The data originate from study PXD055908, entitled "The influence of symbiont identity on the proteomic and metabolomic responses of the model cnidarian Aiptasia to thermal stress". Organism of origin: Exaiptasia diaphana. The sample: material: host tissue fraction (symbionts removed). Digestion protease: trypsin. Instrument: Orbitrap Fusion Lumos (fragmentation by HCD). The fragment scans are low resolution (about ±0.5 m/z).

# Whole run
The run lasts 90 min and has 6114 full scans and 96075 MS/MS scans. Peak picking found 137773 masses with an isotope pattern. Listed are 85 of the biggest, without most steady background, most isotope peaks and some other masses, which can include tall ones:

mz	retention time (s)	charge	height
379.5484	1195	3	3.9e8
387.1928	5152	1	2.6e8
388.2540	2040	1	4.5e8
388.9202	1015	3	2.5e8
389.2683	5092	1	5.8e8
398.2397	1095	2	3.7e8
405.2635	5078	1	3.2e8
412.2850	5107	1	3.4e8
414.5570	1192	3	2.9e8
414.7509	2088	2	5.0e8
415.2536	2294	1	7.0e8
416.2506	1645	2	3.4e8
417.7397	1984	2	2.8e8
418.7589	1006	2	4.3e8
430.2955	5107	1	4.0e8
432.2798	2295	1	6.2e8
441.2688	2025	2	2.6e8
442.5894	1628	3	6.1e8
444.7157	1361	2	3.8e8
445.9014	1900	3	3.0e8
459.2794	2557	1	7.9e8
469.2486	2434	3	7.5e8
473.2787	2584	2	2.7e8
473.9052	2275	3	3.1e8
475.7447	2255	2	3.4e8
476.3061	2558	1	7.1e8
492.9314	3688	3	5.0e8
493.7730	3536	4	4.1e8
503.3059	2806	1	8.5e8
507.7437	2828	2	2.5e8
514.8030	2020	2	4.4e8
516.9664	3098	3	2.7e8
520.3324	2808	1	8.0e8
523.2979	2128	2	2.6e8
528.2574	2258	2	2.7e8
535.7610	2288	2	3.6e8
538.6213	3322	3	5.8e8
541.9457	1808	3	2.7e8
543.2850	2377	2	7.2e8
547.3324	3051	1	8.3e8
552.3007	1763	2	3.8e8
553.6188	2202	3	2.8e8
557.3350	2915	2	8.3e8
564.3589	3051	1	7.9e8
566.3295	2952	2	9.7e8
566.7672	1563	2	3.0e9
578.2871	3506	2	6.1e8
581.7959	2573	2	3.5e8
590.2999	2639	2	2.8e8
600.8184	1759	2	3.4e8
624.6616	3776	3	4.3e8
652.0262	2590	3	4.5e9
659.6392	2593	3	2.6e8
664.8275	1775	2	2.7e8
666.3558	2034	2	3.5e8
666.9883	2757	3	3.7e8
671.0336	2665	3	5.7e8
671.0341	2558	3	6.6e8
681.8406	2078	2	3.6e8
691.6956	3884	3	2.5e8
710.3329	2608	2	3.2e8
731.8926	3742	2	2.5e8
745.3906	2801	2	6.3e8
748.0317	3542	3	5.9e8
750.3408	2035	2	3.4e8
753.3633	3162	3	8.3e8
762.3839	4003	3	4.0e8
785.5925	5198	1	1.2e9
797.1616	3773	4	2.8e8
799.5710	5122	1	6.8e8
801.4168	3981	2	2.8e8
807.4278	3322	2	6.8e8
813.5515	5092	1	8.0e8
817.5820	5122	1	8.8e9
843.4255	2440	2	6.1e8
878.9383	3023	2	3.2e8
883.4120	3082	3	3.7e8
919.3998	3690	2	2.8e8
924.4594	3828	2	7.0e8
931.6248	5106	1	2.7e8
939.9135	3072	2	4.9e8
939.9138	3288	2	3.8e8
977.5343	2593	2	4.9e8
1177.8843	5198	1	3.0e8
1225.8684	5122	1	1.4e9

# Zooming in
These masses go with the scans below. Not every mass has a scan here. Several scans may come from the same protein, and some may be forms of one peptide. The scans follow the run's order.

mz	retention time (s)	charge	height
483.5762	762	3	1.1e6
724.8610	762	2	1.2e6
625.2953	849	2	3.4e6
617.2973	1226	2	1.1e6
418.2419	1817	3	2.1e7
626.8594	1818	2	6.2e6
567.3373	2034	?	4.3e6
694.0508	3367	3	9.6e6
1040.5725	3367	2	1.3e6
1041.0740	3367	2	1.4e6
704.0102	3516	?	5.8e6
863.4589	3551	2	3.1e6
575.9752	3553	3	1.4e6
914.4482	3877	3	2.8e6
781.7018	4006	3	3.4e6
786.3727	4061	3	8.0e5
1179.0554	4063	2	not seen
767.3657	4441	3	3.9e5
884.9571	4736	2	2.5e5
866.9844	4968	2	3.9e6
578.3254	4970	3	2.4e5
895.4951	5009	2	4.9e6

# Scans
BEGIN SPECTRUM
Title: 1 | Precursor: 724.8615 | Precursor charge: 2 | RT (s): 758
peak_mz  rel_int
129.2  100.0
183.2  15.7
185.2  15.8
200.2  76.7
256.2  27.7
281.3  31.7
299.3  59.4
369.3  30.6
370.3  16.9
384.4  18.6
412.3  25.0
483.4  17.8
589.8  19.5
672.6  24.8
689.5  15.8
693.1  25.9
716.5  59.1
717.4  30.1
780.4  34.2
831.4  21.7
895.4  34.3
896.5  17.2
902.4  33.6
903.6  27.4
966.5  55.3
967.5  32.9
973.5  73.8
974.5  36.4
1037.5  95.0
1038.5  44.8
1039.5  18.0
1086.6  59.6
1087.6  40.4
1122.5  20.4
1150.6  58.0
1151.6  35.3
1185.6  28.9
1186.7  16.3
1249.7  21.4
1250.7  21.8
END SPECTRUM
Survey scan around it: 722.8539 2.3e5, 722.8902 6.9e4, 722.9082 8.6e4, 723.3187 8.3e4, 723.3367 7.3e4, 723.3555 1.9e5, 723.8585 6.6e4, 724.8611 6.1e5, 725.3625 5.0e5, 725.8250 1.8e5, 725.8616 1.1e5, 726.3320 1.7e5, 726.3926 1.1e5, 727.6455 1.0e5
Fragment matches:
780.4  y7+
895.4  y8+ +D
966.5  y9+ +A
1037.5  y10+ +A
1150.6  y11+ +I
1249.7  y12+ +V
689.5  y13++ +K
200.2  b2+ +AK
299.3  b3+ +V
412.3  b4+ +I
483.4  b5+ +A
183.2  b2-NH3+
281.3  b3-H2O+
384.4  a4+
896.5  y8+ isotope
967.5  y9+ isotope
1038.5  y10+ isotope
1151.6  y11+ isotope
Best candidate: AKVIAADGEM(+15.99)NASR
Certainty: very strong, 99%
Source protein: Band 7 domain-containing protein (A0A913Y564)

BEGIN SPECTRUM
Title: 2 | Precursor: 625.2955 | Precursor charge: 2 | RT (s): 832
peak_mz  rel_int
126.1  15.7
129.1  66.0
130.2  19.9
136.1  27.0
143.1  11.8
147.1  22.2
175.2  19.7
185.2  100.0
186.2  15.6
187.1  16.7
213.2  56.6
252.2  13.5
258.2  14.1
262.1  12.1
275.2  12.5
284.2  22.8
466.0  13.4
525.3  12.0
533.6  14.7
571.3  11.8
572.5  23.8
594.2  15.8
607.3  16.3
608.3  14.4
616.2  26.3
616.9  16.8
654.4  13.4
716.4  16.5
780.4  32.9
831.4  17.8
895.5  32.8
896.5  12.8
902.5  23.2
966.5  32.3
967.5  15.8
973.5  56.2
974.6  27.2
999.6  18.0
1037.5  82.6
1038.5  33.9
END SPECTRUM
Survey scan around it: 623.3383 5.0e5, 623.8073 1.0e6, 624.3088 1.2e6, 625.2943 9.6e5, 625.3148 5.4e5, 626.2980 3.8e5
Relative to scan 1, this peptide measures about 199.13 Da lighter. Shared peaks include scan 1's y7+, y8+, y9+ and y10+. Shifted by that mass: that scan's b4+ to 213.2 (b2+ here), b5+ to 284.2 (b3+ here).
Fragment matches:
175.2  y1+ +R
262.1  y2+ +S
594.2  y5+ +M(+15.99)NA
780.4  y7+ +GE
895.5  y8+ +D
966.5  y9+ +A
1037.5  y10+ +A
213.2  b2+ +VI
284.2  b3+ +A
185.2  a2+
616.2  parent-H2O++
896.5  y8+ isotope
967.5  y9+ isotope
1038.5  y10+ isotope
Best candidate: VIAADGEM(+15.99)NASR
Certainty: very strong, 99%
Source protein: Band 7 domain-containing protein (A0A913Y564)

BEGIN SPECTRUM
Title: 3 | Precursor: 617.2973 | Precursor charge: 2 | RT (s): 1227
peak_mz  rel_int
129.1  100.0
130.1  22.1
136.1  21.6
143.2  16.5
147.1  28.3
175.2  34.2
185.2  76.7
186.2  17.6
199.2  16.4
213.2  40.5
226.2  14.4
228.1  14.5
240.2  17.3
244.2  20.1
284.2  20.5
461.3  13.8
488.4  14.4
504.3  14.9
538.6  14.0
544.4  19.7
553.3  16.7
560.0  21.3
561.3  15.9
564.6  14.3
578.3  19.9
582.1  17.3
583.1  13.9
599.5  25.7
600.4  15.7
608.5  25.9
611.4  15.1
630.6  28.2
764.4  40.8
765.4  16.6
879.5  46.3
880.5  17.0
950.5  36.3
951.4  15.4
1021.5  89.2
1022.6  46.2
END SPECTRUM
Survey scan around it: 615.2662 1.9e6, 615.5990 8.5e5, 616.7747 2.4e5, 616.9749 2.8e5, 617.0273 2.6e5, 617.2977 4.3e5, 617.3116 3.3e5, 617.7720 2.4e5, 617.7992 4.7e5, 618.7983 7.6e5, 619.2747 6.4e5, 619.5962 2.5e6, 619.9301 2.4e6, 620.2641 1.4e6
Compared with scan 2, this peptide measures about 16.00 Da lighter. Shared peaks include that scan's b2+, b3+ and y1+. Moved by the same mass: scan 2's y5+ to 578.3, y7+ to 764.4, y8+ to 879.5, y9+ to 950.5, y10+ to 1021.5.
Fragment matches:
175.2  y1+ +R
578.3  y5+
764.4  y7+ +GE
879.5  y8+ +D
950.5  y9+ +A
1021.5  y10+ +A
213.2  b2+ +VI
284.2  b3+ +A
244.2  y2-H2O+
561.3  y5-NH3+
185.2  a2+
608.5  parent-H2O++
765.4  y7+ isotope
880.5  y8+ isotope
951.4  y9+ isotope
1022.6  y10+ isotope
Best candidate: VIAADGEMNASR
Certainty: very strong, 99%
Source protein: Band 7 domain-containing protein (A0A913Y564)

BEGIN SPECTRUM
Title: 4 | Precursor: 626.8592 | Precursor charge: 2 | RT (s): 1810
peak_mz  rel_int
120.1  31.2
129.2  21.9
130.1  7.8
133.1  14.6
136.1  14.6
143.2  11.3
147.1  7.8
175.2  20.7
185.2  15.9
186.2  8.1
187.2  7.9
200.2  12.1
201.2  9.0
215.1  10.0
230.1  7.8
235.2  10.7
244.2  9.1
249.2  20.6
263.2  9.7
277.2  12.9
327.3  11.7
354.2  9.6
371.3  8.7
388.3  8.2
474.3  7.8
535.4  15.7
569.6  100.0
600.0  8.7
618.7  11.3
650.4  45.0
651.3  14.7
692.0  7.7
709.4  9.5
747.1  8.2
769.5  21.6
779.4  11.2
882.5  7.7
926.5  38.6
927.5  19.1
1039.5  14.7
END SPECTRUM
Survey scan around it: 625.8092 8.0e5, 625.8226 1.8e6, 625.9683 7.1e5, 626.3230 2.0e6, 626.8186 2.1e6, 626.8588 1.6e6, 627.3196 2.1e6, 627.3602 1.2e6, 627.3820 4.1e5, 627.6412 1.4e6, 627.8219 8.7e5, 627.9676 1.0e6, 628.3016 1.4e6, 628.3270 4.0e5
Fragment matches:
175.2  y1+ +R
769.5  y6+
882.5  y7+ +L
569.6  y9++ +VR
215.1  b2+ +DV
371.3  b3+ +R
709.4  b6+ +LPQ
354.2  b3-NH3+
Best candidate: DVRLPQQLQR
Certainty: very strong, 99%
Source protein: Band 7 domain-containing protein (A0A913Y564)

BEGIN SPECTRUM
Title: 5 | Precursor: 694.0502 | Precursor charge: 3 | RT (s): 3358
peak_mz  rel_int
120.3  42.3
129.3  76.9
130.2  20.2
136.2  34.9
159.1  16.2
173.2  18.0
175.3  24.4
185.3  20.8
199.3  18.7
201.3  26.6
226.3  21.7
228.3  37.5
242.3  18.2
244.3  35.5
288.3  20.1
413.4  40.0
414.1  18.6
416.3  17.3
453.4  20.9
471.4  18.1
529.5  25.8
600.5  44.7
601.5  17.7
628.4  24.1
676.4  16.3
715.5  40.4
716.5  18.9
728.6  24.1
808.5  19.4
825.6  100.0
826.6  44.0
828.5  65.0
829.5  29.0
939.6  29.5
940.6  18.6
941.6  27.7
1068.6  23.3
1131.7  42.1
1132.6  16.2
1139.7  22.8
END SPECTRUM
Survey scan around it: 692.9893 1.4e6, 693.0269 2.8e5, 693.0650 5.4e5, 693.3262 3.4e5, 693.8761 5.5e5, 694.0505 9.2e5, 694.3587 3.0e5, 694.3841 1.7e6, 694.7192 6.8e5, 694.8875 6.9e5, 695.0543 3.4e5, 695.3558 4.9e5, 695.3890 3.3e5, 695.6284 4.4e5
Fragment matches:
175.3  y1+ +R
288.3  y2+ +L
416.3  y3+ +Q
529.5  y4+ +I
600.5  y5+ +A
728.6  y6+ +Q
825.6  y7+ +P
413.4  y7++
939.6  y8+ +N
1068.6  y9+ +E
1139.7  y10+ +A
201.3  b2+ +SL
715.5  b7+
828.5  b8+ +I
941.6  b9+ +I
471.4  b9++
628.4  b12++ +AEN
808.5  y7-NH3+
173.2  a2+
601.5  y5+ isotope
716.5  b7+ isotope
826.6  y7+ isotope
829.5  b8+ isotope
Best candidate: SLKEAADIIAENPQAIQLR
Certainty: weak, 50%
Competing matches: SLKEAADIIAENPQALQLR, weak, 50%
These differ only by I and L, which have the same mass.
Source protein: Band 7 domain-containing protein (A0A913Y564)

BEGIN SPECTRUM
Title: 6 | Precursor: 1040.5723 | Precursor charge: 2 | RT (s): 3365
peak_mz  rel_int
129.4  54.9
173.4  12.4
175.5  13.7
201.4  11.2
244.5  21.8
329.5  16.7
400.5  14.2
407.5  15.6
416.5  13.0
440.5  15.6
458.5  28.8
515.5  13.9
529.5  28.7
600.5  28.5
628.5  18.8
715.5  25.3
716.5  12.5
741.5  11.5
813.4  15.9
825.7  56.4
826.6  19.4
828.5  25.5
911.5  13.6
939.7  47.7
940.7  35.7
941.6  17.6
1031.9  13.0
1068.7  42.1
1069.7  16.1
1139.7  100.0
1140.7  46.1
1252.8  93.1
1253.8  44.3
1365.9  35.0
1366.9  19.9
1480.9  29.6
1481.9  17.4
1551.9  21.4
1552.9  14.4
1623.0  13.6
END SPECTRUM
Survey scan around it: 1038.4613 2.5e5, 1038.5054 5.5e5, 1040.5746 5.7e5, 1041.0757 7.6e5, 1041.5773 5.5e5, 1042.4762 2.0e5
Fragment matches:
416.5  y3+ +QLR
825.7  y7+
939.7  y8+ +N
1068.7  y9+ +E
1139.7  y10+ +A
1252.8  y11+ +I
1365.9  y12+ +I
1623.0  y15+ +AAD
329.5  b3+ +SLK
458.5  b4+ +E
715.5  b7+ +AAD
828.5  b8+ +I
628.5  b12++
440.5  b4-H2O+
529.5  y4+ or b5+
600.5  y5+ or b6+
1480.9  y13+ or b14+
1551.9  b15+ or y14+
1031.9  parent-H2O++
716.5  b7+ isotope
826.6  y7+ isotope
940.7  y8+ isotope
1069.7  y9+ isotope
1140.7  y10+ isotope
1253.8  y11+ isotope
1366.9  y12+ isotope
Best candidate: SLKEAADIIAENPQAIQLR
Certainty: weak, 50%
Competing matches: SLKEAADIIAENPQALQLR, weak, 50%
These differ only by I and L, which have the same mass.
Source protein: Band 7 domain-containing protein (A0A913Y564)

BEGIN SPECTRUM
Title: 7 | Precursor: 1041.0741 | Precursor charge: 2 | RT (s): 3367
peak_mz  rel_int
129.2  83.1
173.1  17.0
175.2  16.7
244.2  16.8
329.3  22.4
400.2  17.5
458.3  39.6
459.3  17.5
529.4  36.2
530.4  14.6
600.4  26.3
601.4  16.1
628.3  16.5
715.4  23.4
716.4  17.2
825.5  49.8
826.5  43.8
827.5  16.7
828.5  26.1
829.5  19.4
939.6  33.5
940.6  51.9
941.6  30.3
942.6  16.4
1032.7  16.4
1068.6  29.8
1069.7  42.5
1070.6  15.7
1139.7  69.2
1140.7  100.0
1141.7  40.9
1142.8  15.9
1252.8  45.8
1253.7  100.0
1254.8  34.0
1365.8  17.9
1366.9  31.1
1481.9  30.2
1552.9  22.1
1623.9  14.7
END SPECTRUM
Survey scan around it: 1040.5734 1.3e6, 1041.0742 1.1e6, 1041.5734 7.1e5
Fragment matches:
175.2  y1+ +R
825.5  y7+
939.6  y8+ +N
1068.6  y9+ +E
1139.7  y10+ +A
1252.8  y11+ +I
1365.8  y12+ +I
940.6  y17++
329.3  b3+ +SLK
458.3  b4+ +E
715.4  b7+ +AAD
828.5  b8+ +I
628.3  b12++
173.1  a2+
529.4  y4+ or b5+
600.4  b6+ or y5+
Best candidate: SLKEAADIIAENPQALQLR as its M+1 isotope
Certainty: moderate, 65%
Competing matches: SLKEAADIIAENPQAIQLR as its M+1 isotope, very weak, 30%; SLKEAADIIAENPQAIQ(+0.98)LR, very weak, 5%
Source protein: Band 7 domain-containing protein (A0A913Y564)

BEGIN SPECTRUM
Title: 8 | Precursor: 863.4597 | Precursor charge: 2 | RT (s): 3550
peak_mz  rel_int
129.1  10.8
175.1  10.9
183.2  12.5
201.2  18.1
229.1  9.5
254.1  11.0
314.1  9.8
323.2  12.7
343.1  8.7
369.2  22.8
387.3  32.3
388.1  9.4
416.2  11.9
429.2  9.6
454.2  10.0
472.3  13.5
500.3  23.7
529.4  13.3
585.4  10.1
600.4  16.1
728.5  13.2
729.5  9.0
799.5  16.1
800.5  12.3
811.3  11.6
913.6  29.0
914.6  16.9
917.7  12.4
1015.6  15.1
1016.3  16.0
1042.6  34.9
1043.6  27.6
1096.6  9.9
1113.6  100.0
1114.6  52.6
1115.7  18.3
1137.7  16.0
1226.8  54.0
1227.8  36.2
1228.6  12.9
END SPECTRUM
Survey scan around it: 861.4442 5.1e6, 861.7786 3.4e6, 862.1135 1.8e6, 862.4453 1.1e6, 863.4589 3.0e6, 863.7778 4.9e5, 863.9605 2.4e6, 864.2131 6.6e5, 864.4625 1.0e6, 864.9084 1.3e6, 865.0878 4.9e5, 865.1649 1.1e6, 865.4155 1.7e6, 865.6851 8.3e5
Fragment matches:
175.1  y1+ +R
416.2  y3+ +QL
529.4  y4+ +L
600.4  y5+ +A
728.5  y6+ +Q
799.5  y7+ +A
913.6  y8+ +N
1042.6  y9+ +E
1113.6  y10+ +A
1226.8  y11+ +I
201.2  b2+ +EA
387.3  b4+ +AD
500.3  b5+ +I
1096.6  y10-NH3+
183.2  b2-H2O+
254.1  b3-H2O+
369.2  b4-H2O+
472.3  a5+
585.4  a6+
388.1  b4+ isotope
914.6  y8+ isotope
1043.6  y9+ isotope
1114.6  y10+ isotope
1227.8  y11+ isotope
Best candidate: EAADIIAENAQALQLR
Certainty: very strong, 99%
Source protein: a variant or close relative of Band 7 domain-containing protein (A0A913Y564)

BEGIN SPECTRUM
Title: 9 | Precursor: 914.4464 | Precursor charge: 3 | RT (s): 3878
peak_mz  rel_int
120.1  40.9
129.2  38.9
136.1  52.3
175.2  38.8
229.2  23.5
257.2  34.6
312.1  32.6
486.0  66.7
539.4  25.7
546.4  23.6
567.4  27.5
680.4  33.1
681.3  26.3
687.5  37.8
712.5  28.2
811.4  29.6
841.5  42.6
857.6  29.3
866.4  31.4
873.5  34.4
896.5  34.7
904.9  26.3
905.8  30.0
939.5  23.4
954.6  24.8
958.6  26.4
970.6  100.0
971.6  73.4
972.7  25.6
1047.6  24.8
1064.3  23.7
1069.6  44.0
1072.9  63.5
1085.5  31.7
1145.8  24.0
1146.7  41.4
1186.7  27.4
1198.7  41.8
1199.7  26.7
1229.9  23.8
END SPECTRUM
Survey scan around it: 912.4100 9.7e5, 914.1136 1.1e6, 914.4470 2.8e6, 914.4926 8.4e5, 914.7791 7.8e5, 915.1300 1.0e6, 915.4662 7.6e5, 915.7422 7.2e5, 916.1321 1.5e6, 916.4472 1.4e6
Fragment matches:
175.2  y1+ +R
687.5  y6+
873.5  y7+ +W
970.6  y8+ +P
486.0  y8++
1085.5  y9+ +D
1186.7  y10+ +T
567.4  b5+
680.4  b6+ +I
811.4  b7+ +M
939.5  b8+ +Q
1047.6  b19-H2O++
539.4  y14+++ or a5+
971.6  y8+ isotope
Best candidate: DNISHIMQTSLDEATDPWGVKVER
Certainty: strong, 90%
Source protein: Band 7 domain-containing protein (A0A913Y564)

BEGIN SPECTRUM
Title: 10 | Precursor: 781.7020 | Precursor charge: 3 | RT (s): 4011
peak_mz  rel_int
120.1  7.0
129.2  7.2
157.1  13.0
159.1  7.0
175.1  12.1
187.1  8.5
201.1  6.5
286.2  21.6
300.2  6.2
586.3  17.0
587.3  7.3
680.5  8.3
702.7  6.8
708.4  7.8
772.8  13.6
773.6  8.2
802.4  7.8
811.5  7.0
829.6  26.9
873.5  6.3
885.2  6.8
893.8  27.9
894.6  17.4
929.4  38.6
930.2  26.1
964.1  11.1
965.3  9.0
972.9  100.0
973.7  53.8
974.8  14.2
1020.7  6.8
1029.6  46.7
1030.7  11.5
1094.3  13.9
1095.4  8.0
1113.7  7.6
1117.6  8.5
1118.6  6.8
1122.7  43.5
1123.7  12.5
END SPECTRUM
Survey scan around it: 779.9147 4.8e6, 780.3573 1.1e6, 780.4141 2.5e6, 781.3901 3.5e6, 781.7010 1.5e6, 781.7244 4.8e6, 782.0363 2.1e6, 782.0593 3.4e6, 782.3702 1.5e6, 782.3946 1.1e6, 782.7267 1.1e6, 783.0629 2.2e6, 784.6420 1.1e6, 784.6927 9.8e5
Fragment matches:
586.3  y5+
802.4  y7+ +TD
873.5  y8+ +A
1117.6  y10+ +DE
702.7  y13++ +SSL
680.5  b6+
811.5  b7+ +M
1113.7  b10+ +QSS
129.2  y1-H2O+
286.2  y3-NH3+
159.1  imm W
587.3  y5+ isotope
1118.6  y10+ isotope
Best candidate: DNISHLMQSSLDEATDPWGVK
Certainty: strong, 90%
Source protein: a variant or close relative of Band 7 domain-containing protein (A0A913Y564)

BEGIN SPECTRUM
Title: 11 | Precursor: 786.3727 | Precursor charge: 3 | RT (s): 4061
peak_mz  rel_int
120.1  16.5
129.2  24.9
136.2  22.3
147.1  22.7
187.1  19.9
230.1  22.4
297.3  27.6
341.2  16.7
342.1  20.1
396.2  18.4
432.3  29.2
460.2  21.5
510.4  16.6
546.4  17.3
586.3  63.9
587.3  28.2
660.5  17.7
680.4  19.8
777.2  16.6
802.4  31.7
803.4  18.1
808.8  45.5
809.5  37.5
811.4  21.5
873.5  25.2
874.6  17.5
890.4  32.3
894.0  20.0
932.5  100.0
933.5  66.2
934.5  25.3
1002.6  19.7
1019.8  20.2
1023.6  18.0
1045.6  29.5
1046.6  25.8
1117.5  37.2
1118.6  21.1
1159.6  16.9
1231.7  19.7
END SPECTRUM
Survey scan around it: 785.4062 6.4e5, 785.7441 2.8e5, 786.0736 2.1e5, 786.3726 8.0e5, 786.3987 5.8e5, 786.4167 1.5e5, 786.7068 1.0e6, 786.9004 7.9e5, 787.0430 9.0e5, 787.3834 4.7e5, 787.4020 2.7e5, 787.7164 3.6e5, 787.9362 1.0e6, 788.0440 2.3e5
Relative to scan 9, this peptide measures about 384.22 Da lighter. The peaks in common include scan 9's b6+ and b7+. Moved by the same mass: scan 9's y8+ to 586.3 (y5+ here), y10+ to 802.4 (y7+ here).
Fragment matches:
147.1  y1+ +K
586.3  y5+
802.4  y7+ +TD
873.5  y8+ +A
1002.6  y9+ +E
1117.5  y10+ +D
230.1  b2+ +DN
680.4  b6+
811.4  b7+ +M
129.2  y1-H2O+
587.3  y5+ isotope
803.4  y7+ isotope
874.6  y8+ isotope
1118.6  y10+ isotope
Best candidate: DNISHIMQTSLDEATDPWGVK
Certainty: very strong, 99%
Source protein: Band 7 domain-containing protein (A0A913Y564)

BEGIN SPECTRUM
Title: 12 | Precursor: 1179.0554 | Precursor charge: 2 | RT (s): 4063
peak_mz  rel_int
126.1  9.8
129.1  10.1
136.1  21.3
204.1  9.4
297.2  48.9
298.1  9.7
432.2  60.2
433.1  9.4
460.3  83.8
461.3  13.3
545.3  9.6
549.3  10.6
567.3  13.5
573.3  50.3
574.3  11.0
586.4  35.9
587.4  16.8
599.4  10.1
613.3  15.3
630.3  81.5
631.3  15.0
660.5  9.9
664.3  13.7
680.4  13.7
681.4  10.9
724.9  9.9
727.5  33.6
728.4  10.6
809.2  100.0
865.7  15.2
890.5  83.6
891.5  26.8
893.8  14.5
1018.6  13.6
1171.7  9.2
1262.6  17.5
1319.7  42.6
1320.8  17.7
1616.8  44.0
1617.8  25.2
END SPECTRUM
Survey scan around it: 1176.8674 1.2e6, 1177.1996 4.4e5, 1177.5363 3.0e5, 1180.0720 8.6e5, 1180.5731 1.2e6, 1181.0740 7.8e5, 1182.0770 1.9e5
Compared with scan 9, the neutral mass is about 384.22 Da lighter. The peaks in common include that scan's b5+ and b6+. Shifted by that mass: that scan's y8+ to 586.4 (y5+ here).
Fragment matches:
586.4  y5+
567.3  b5+
680.4  b6+ +I
129.1  y1-H2O+
549.3  b5-H2O+
587.4  y5+ isotope
Best candidate: DNISHIMQTSLDEATDPWGVK
Certainty: weak, 60%
Competing matches: other, weak, 40%
Source protein: Band 7 domain-containing protein (A0A913Y564), if the peptide is right

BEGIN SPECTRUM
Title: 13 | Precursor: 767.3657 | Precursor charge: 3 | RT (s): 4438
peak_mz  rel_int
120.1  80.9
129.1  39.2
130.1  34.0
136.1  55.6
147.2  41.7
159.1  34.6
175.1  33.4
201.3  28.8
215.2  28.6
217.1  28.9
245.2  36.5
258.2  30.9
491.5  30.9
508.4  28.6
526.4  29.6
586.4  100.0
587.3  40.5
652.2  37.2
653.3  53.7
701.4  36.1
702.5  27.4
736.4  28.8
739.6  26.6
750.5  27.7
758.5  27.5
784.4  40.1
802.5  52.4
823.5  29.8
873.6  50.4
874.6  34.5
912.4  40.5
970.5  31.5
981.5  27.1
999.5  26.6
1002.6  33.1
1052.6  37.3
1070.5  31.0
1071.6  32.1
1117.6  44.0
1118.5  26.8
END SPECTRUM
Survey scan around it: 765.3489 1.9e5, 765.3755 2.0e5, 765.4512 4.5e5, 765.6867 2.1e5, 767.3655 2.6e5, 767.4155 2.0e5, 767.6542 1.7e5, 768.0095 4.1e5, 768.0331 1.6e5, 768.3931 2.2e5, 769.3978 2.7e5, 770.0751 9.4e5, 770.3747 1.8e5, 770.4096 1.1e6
Fragment matches:
147.2  y1+ +K
245.2  y4++ +WGV
586.4  y5+ +P
701.4  y6+ +D
802.5  y7+ +T
873.6  y8+ +A
1002.6  y9+ +E
1117.6  y10+ +D
217.1  b2+ +DT
653.3  b6+
784.4  b7+ +M
912.4  b8+ +Q
1070.5  b10+ +SA
129.1  y1-H2O+
981.5  b9-H2O+
999.5  b9+ or b18++
159.1  imm W
587.3  y5+ isotope
874.6  y8+ isotope
1118.5  y10+ isotope
Best candidate: DTISHVMQSALDEATDPWGVK
Certainty: very strong, 99%
Source protein: a variant or close relative of Band 7 domain-containing protein (A0A913Y564)

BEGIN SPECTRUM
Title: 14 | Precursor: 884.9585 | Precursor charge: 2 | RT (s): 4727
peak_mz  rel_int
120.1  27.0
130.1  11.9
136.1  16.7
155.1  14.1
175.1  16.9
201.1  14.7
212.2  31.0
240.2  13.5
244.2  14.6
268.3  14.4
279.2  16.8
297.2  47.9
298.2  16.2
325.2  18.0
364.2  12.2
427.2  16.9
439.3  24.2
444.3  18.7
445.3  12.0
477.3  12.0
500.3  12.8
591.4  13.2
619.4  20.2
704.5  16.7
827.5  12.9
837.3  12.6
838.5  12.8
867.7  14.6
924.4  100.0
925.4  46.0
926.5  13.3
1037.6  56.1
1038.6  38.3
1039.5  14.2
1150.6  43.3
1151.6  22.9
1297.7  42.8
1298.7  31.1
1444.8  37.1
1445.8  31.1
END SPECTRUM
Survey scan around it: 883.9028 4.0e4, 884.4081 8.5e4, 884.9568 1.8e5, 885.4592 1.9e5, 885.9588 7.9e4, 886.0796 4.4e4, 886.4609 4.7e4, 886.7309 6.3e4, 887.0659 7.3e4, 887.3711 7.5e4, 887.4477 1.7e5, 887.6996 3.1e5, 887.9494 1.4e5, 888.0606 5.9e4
Fragment matches:
175.1  y1+ +R
439.3  y3+ +TY
924.4  y7+
1037.6  y8+ +L
1150.6  y9+ +I
1297.7  y10+ +F
1444.8  y11+ +F
155.1  b2+ +GP
212.2  b3+ +G
325.2  b4+ +I
619.4  b6+ +FF
297.2  a4+
444.3  a5+
591.4  a6+
704.5  a7+
827.5  y6+ or b8-H2O+
120.1  imm F
136.1  imm Y
925.4  y7+ isotope
1038.6  y8+ isotope
1151.6  y9+ isotope
1298.7  y10+ isotope
1445.8  y11+ isotope
Best candidate: GPGIFFILPC(+57.02)IDTYR
Certainty: very strong, 99%
Source protein: Band 7 domain-containing protein (A0A913Y564)

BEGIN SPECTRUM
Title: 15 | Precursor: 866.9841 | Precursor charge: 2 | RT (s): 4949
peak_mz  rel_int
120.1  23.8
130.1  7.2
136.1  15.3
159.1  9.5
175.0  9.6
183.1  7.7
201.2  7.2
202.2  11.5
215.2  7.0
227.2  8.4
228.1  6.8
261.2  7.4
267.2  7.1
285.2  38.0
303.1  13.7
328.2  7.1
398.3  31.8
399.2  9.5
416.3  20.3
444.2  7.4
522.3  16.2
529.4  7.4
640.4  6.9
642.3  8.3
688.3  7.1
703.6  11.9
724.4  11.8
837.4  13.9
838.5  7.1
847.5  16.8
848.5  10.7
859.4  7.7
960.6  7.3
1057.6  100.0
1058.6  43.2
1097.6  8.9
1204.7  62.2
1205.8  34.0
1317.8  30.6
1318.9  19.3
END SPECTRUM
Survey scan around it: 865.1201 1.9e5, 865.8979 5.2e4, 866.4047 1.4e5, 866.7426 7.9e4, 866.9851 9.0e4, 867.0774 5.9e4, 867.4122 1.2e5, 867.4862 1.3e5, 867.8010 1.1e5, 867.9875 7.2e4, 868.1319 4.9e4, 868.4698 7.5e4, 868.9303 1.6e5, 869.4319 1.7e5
Fragment matches:
175.0  y1+ +R
522.3  y4+ +FIS
847.5  y7+ +PID
960.6  y8+ +L
1057.6  y9+ +P
1204.7  y10+ +F
1317.8  y11+ +I
202.2  b2+ +NS
303.1  b3+ +T
416.3  b4+ +I
529.4  b5+ +I
285.2  b3-H2O+
398.3  b4-H2O+
120.1  imm F
848.5  y7+ isotope
1058.6  y9+ isotope
1205.8  y10+ isotope
1318.9  y11+ isotope
Best candidate: NSTIIFPLPIDFISR
Certainty: moderate, 65%
Competing matches: NSTIIFPLPIDFLSR, very weak, 35%
These differ only by I and L, which have the same mass.
Source protein: Band 7 domain-containing protein (A0A913Y564)

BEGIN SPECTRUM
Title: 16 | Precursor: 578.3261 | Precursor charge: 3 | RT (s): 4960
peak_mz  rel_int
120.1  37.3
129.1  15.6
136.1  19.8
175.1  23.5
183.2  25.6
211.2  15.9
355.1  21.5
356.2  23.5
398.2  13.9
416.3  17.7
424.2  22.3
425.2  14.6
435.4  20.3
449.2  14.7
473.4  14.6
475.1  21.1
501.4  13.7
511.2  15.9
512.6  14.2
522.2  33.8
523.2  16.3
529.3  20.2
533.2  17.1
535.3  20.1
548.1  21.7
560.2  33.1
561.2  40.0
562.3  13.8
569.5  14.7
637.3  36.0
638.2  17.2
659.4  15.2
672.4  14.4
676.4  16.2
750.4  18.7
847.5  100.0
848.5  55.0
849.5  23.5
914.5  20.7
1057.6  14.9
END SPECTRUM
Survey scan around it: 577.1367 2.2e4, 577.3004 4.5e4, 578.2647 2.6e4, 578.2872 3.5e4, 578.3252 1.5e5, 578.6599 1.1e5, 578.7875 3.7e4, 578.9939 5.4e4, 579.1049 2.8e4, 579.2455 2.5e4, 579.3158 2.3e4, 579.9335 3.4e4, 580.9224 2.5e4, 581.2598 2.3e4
Fragment matches:
175.1  y1+ +R
522.2  y4+ +FIS
637.3  y5+ +D
750.4  y6+ +I
847.5  y7+ +P
424.2  y7++
1057.6  y9+ +PL
416.3  b4+
676.4  b6+ +IF
398.2  b4-H2O+
511.2  b5-H2O+
529.3  b5+ or y9++
659.4  y11++ or b6-NH3+
120.1  imm F
638.2  y5+ isotope
848.5  y7+ isotope
Best candidate: NSTIIFPLPIDFISR
Certainty: moderate, 65%
Competing matches: NSTIIFPLPIDFLSR, very weak, 35%
These differ only by I and L, which have the same mass.
Source protein: Band 7 domain-containing protein (A0A913Y564)

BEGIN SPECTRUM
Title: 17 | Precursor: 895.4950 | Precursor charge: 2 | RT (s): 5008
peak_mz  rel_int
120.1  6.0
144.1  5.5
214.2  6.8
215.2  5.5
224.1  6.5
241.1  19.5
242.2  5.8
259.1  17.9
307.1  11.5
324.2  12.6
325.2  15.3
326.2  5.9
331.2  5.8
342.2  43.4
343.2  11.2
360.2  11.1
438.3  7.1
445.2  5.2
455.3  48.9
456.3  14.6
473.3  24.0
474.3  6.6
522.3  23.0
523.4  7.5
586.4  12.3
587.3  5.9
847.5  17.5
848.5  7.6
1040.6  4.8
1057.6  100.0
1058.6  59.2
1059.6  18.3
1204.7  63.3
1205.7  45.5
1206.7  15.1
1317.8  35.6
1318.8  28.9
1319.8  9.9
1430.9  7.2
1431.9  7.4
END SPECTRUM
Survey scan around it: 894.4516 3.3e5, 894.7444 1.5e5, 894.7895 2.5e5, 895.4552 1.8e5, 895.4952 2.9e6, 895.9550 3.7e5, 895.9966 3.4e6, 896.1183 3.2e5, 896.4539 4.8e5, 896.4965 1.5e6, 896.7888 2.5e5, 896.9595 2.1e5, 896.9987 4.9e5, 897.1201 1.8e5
Fragment matches:
522.3  y4+
847.5  y7+ +PID
1057.6  y9+ +PL
1204.7  y10+ +F
1317.8  y11+ +I
1430.9  y12+ +I
259.1  b2+ +(+57.02)-NS
360.2  b3+ +T
473.3  b4+ +I
586.4  b5+ +I
241.1  b2-H2O+
342.2  b3-H2O+
455.3  b4-H2O+
144.1  a1+
445.2  a4+
120.1  imm F
474.3  b4+ isotope
523.4  y4+ isotope
587.3  b5+ isotope
848.5  y7+ isotope
1058.6  y9+ isotope
1205.7  y10+ isotope
1318.8  y11+ isotope
1431.9  y12+ isotope
Best candidate: (+57.02)-NSTIIFPLPIDFLSR
Certainty: very weak, 35%
Competing matches: (+57.02)-NSTIIFPLPIDFISR, very weak, 35%; other, very weak, 30%
These differ only by I and L, which have the same mass.
Source protein: Band 7 domain-containing protein (A0A913Y564), if the peptide is right

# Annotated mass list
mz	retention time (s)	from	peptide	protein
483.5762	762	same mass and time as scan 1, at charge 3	AKVIAADGEM(+15.99)NASR	Band 7 domain-containing protein (A0A913Y564)
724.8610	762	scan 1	AKVIAADGEM(+15.99)NASR	Band 7 domain-containing protein (A0A913Y564)
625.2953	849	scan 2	VIAADGEM(+15.99)NASR	Band 7 domain-containing protein (A0A913Y564)
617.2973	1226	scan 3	VIAADGEMNASR	Band 7 domain-containing protein (A0A913Y564)
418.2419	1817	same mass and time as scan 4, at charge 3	DVRLPQQLQR	Band 7 domain-containing protein (A0A913Y564)
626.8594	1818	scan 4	DVRLPQQLQR	Band 7 domain-containing protein (A0A913Y564)
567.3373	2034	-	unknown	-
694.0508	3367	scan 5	SLKEAADIIAENPQAIQLR (I or L uncertain)	Band 7 domain-containing protein (A0A913Y564)
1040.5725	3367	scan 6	SLKEAADIIAENPQAIQLR (I or L uncertain)	Band 7 domain-containing protein (A0A913Y564)
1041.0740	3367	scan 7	SLKEAADIIAENPQALQLR as its M+1 isotope (I or L uncertain)	Band 7 domain-containing protein (A0A913Y564)
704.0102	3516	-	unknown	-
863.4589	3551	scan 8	EAADIIAENAQALQLR	a variant or close relative of Band 7 domain-containing protein (A0A913Y564)
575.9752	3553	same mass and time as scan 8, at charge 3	EAADIIAENAQALQLR	a variant or close relative of Band 7 domain-containing protein (A0A913Y564)
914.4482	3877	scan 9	DNISHIMQTSLDEATDPWGVKVER	Band 7 domain-containing protein (A0A913Y564)
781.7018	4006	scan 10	DNISHLMQSSLDEATDPWGVK	a variant or close relative of Band 7 domain-containing protein (A0A913Y564)
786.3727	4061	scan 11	DNISHIMQTSLDEATDPWGVK	Band 7 domain-containing protein (A0A913Y564)
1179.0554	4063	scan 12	DNISHIMQTSLDEATDPWGVK (uncertain)	Band 7 domain-containing protein (A0A913Y564), if the peptide is right
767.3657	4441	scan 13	DTISHVMQSALDEATDPWGVK	a variant or close relative of Band 7 domain-containing protein (A0A913Y564)
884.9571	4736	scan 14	GPGIFFILPC(+57.02)IDTYR	Band 7 domain-containing protein (A0A913Y564)
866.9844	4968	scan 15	NSTIIFPLPIDFISR (I or L uncertain)	Band 7 domain-containing protein (A0A913Y564)
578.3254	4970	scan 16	NSTIIFPLPIDFISR (I or L uncertain)	Band 7 domain-containing protein (A0A913Y564)
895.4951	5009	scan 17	(+57.02)-NSTIIFPLPIDFLSR (only a guess)	Band 7 domain-containing protein (A0A913Y564), if the peptide is right

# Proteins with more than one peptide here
- Scans 1, 2, 3, 4, 5, 6, 7, 8, 9, 10, 11, 13, 14, 15 and 16: 12 peptides of Band 7 domain-containing protein (A0A913Y564) or of its close relatives. Scans 12 and 17 may belong here too.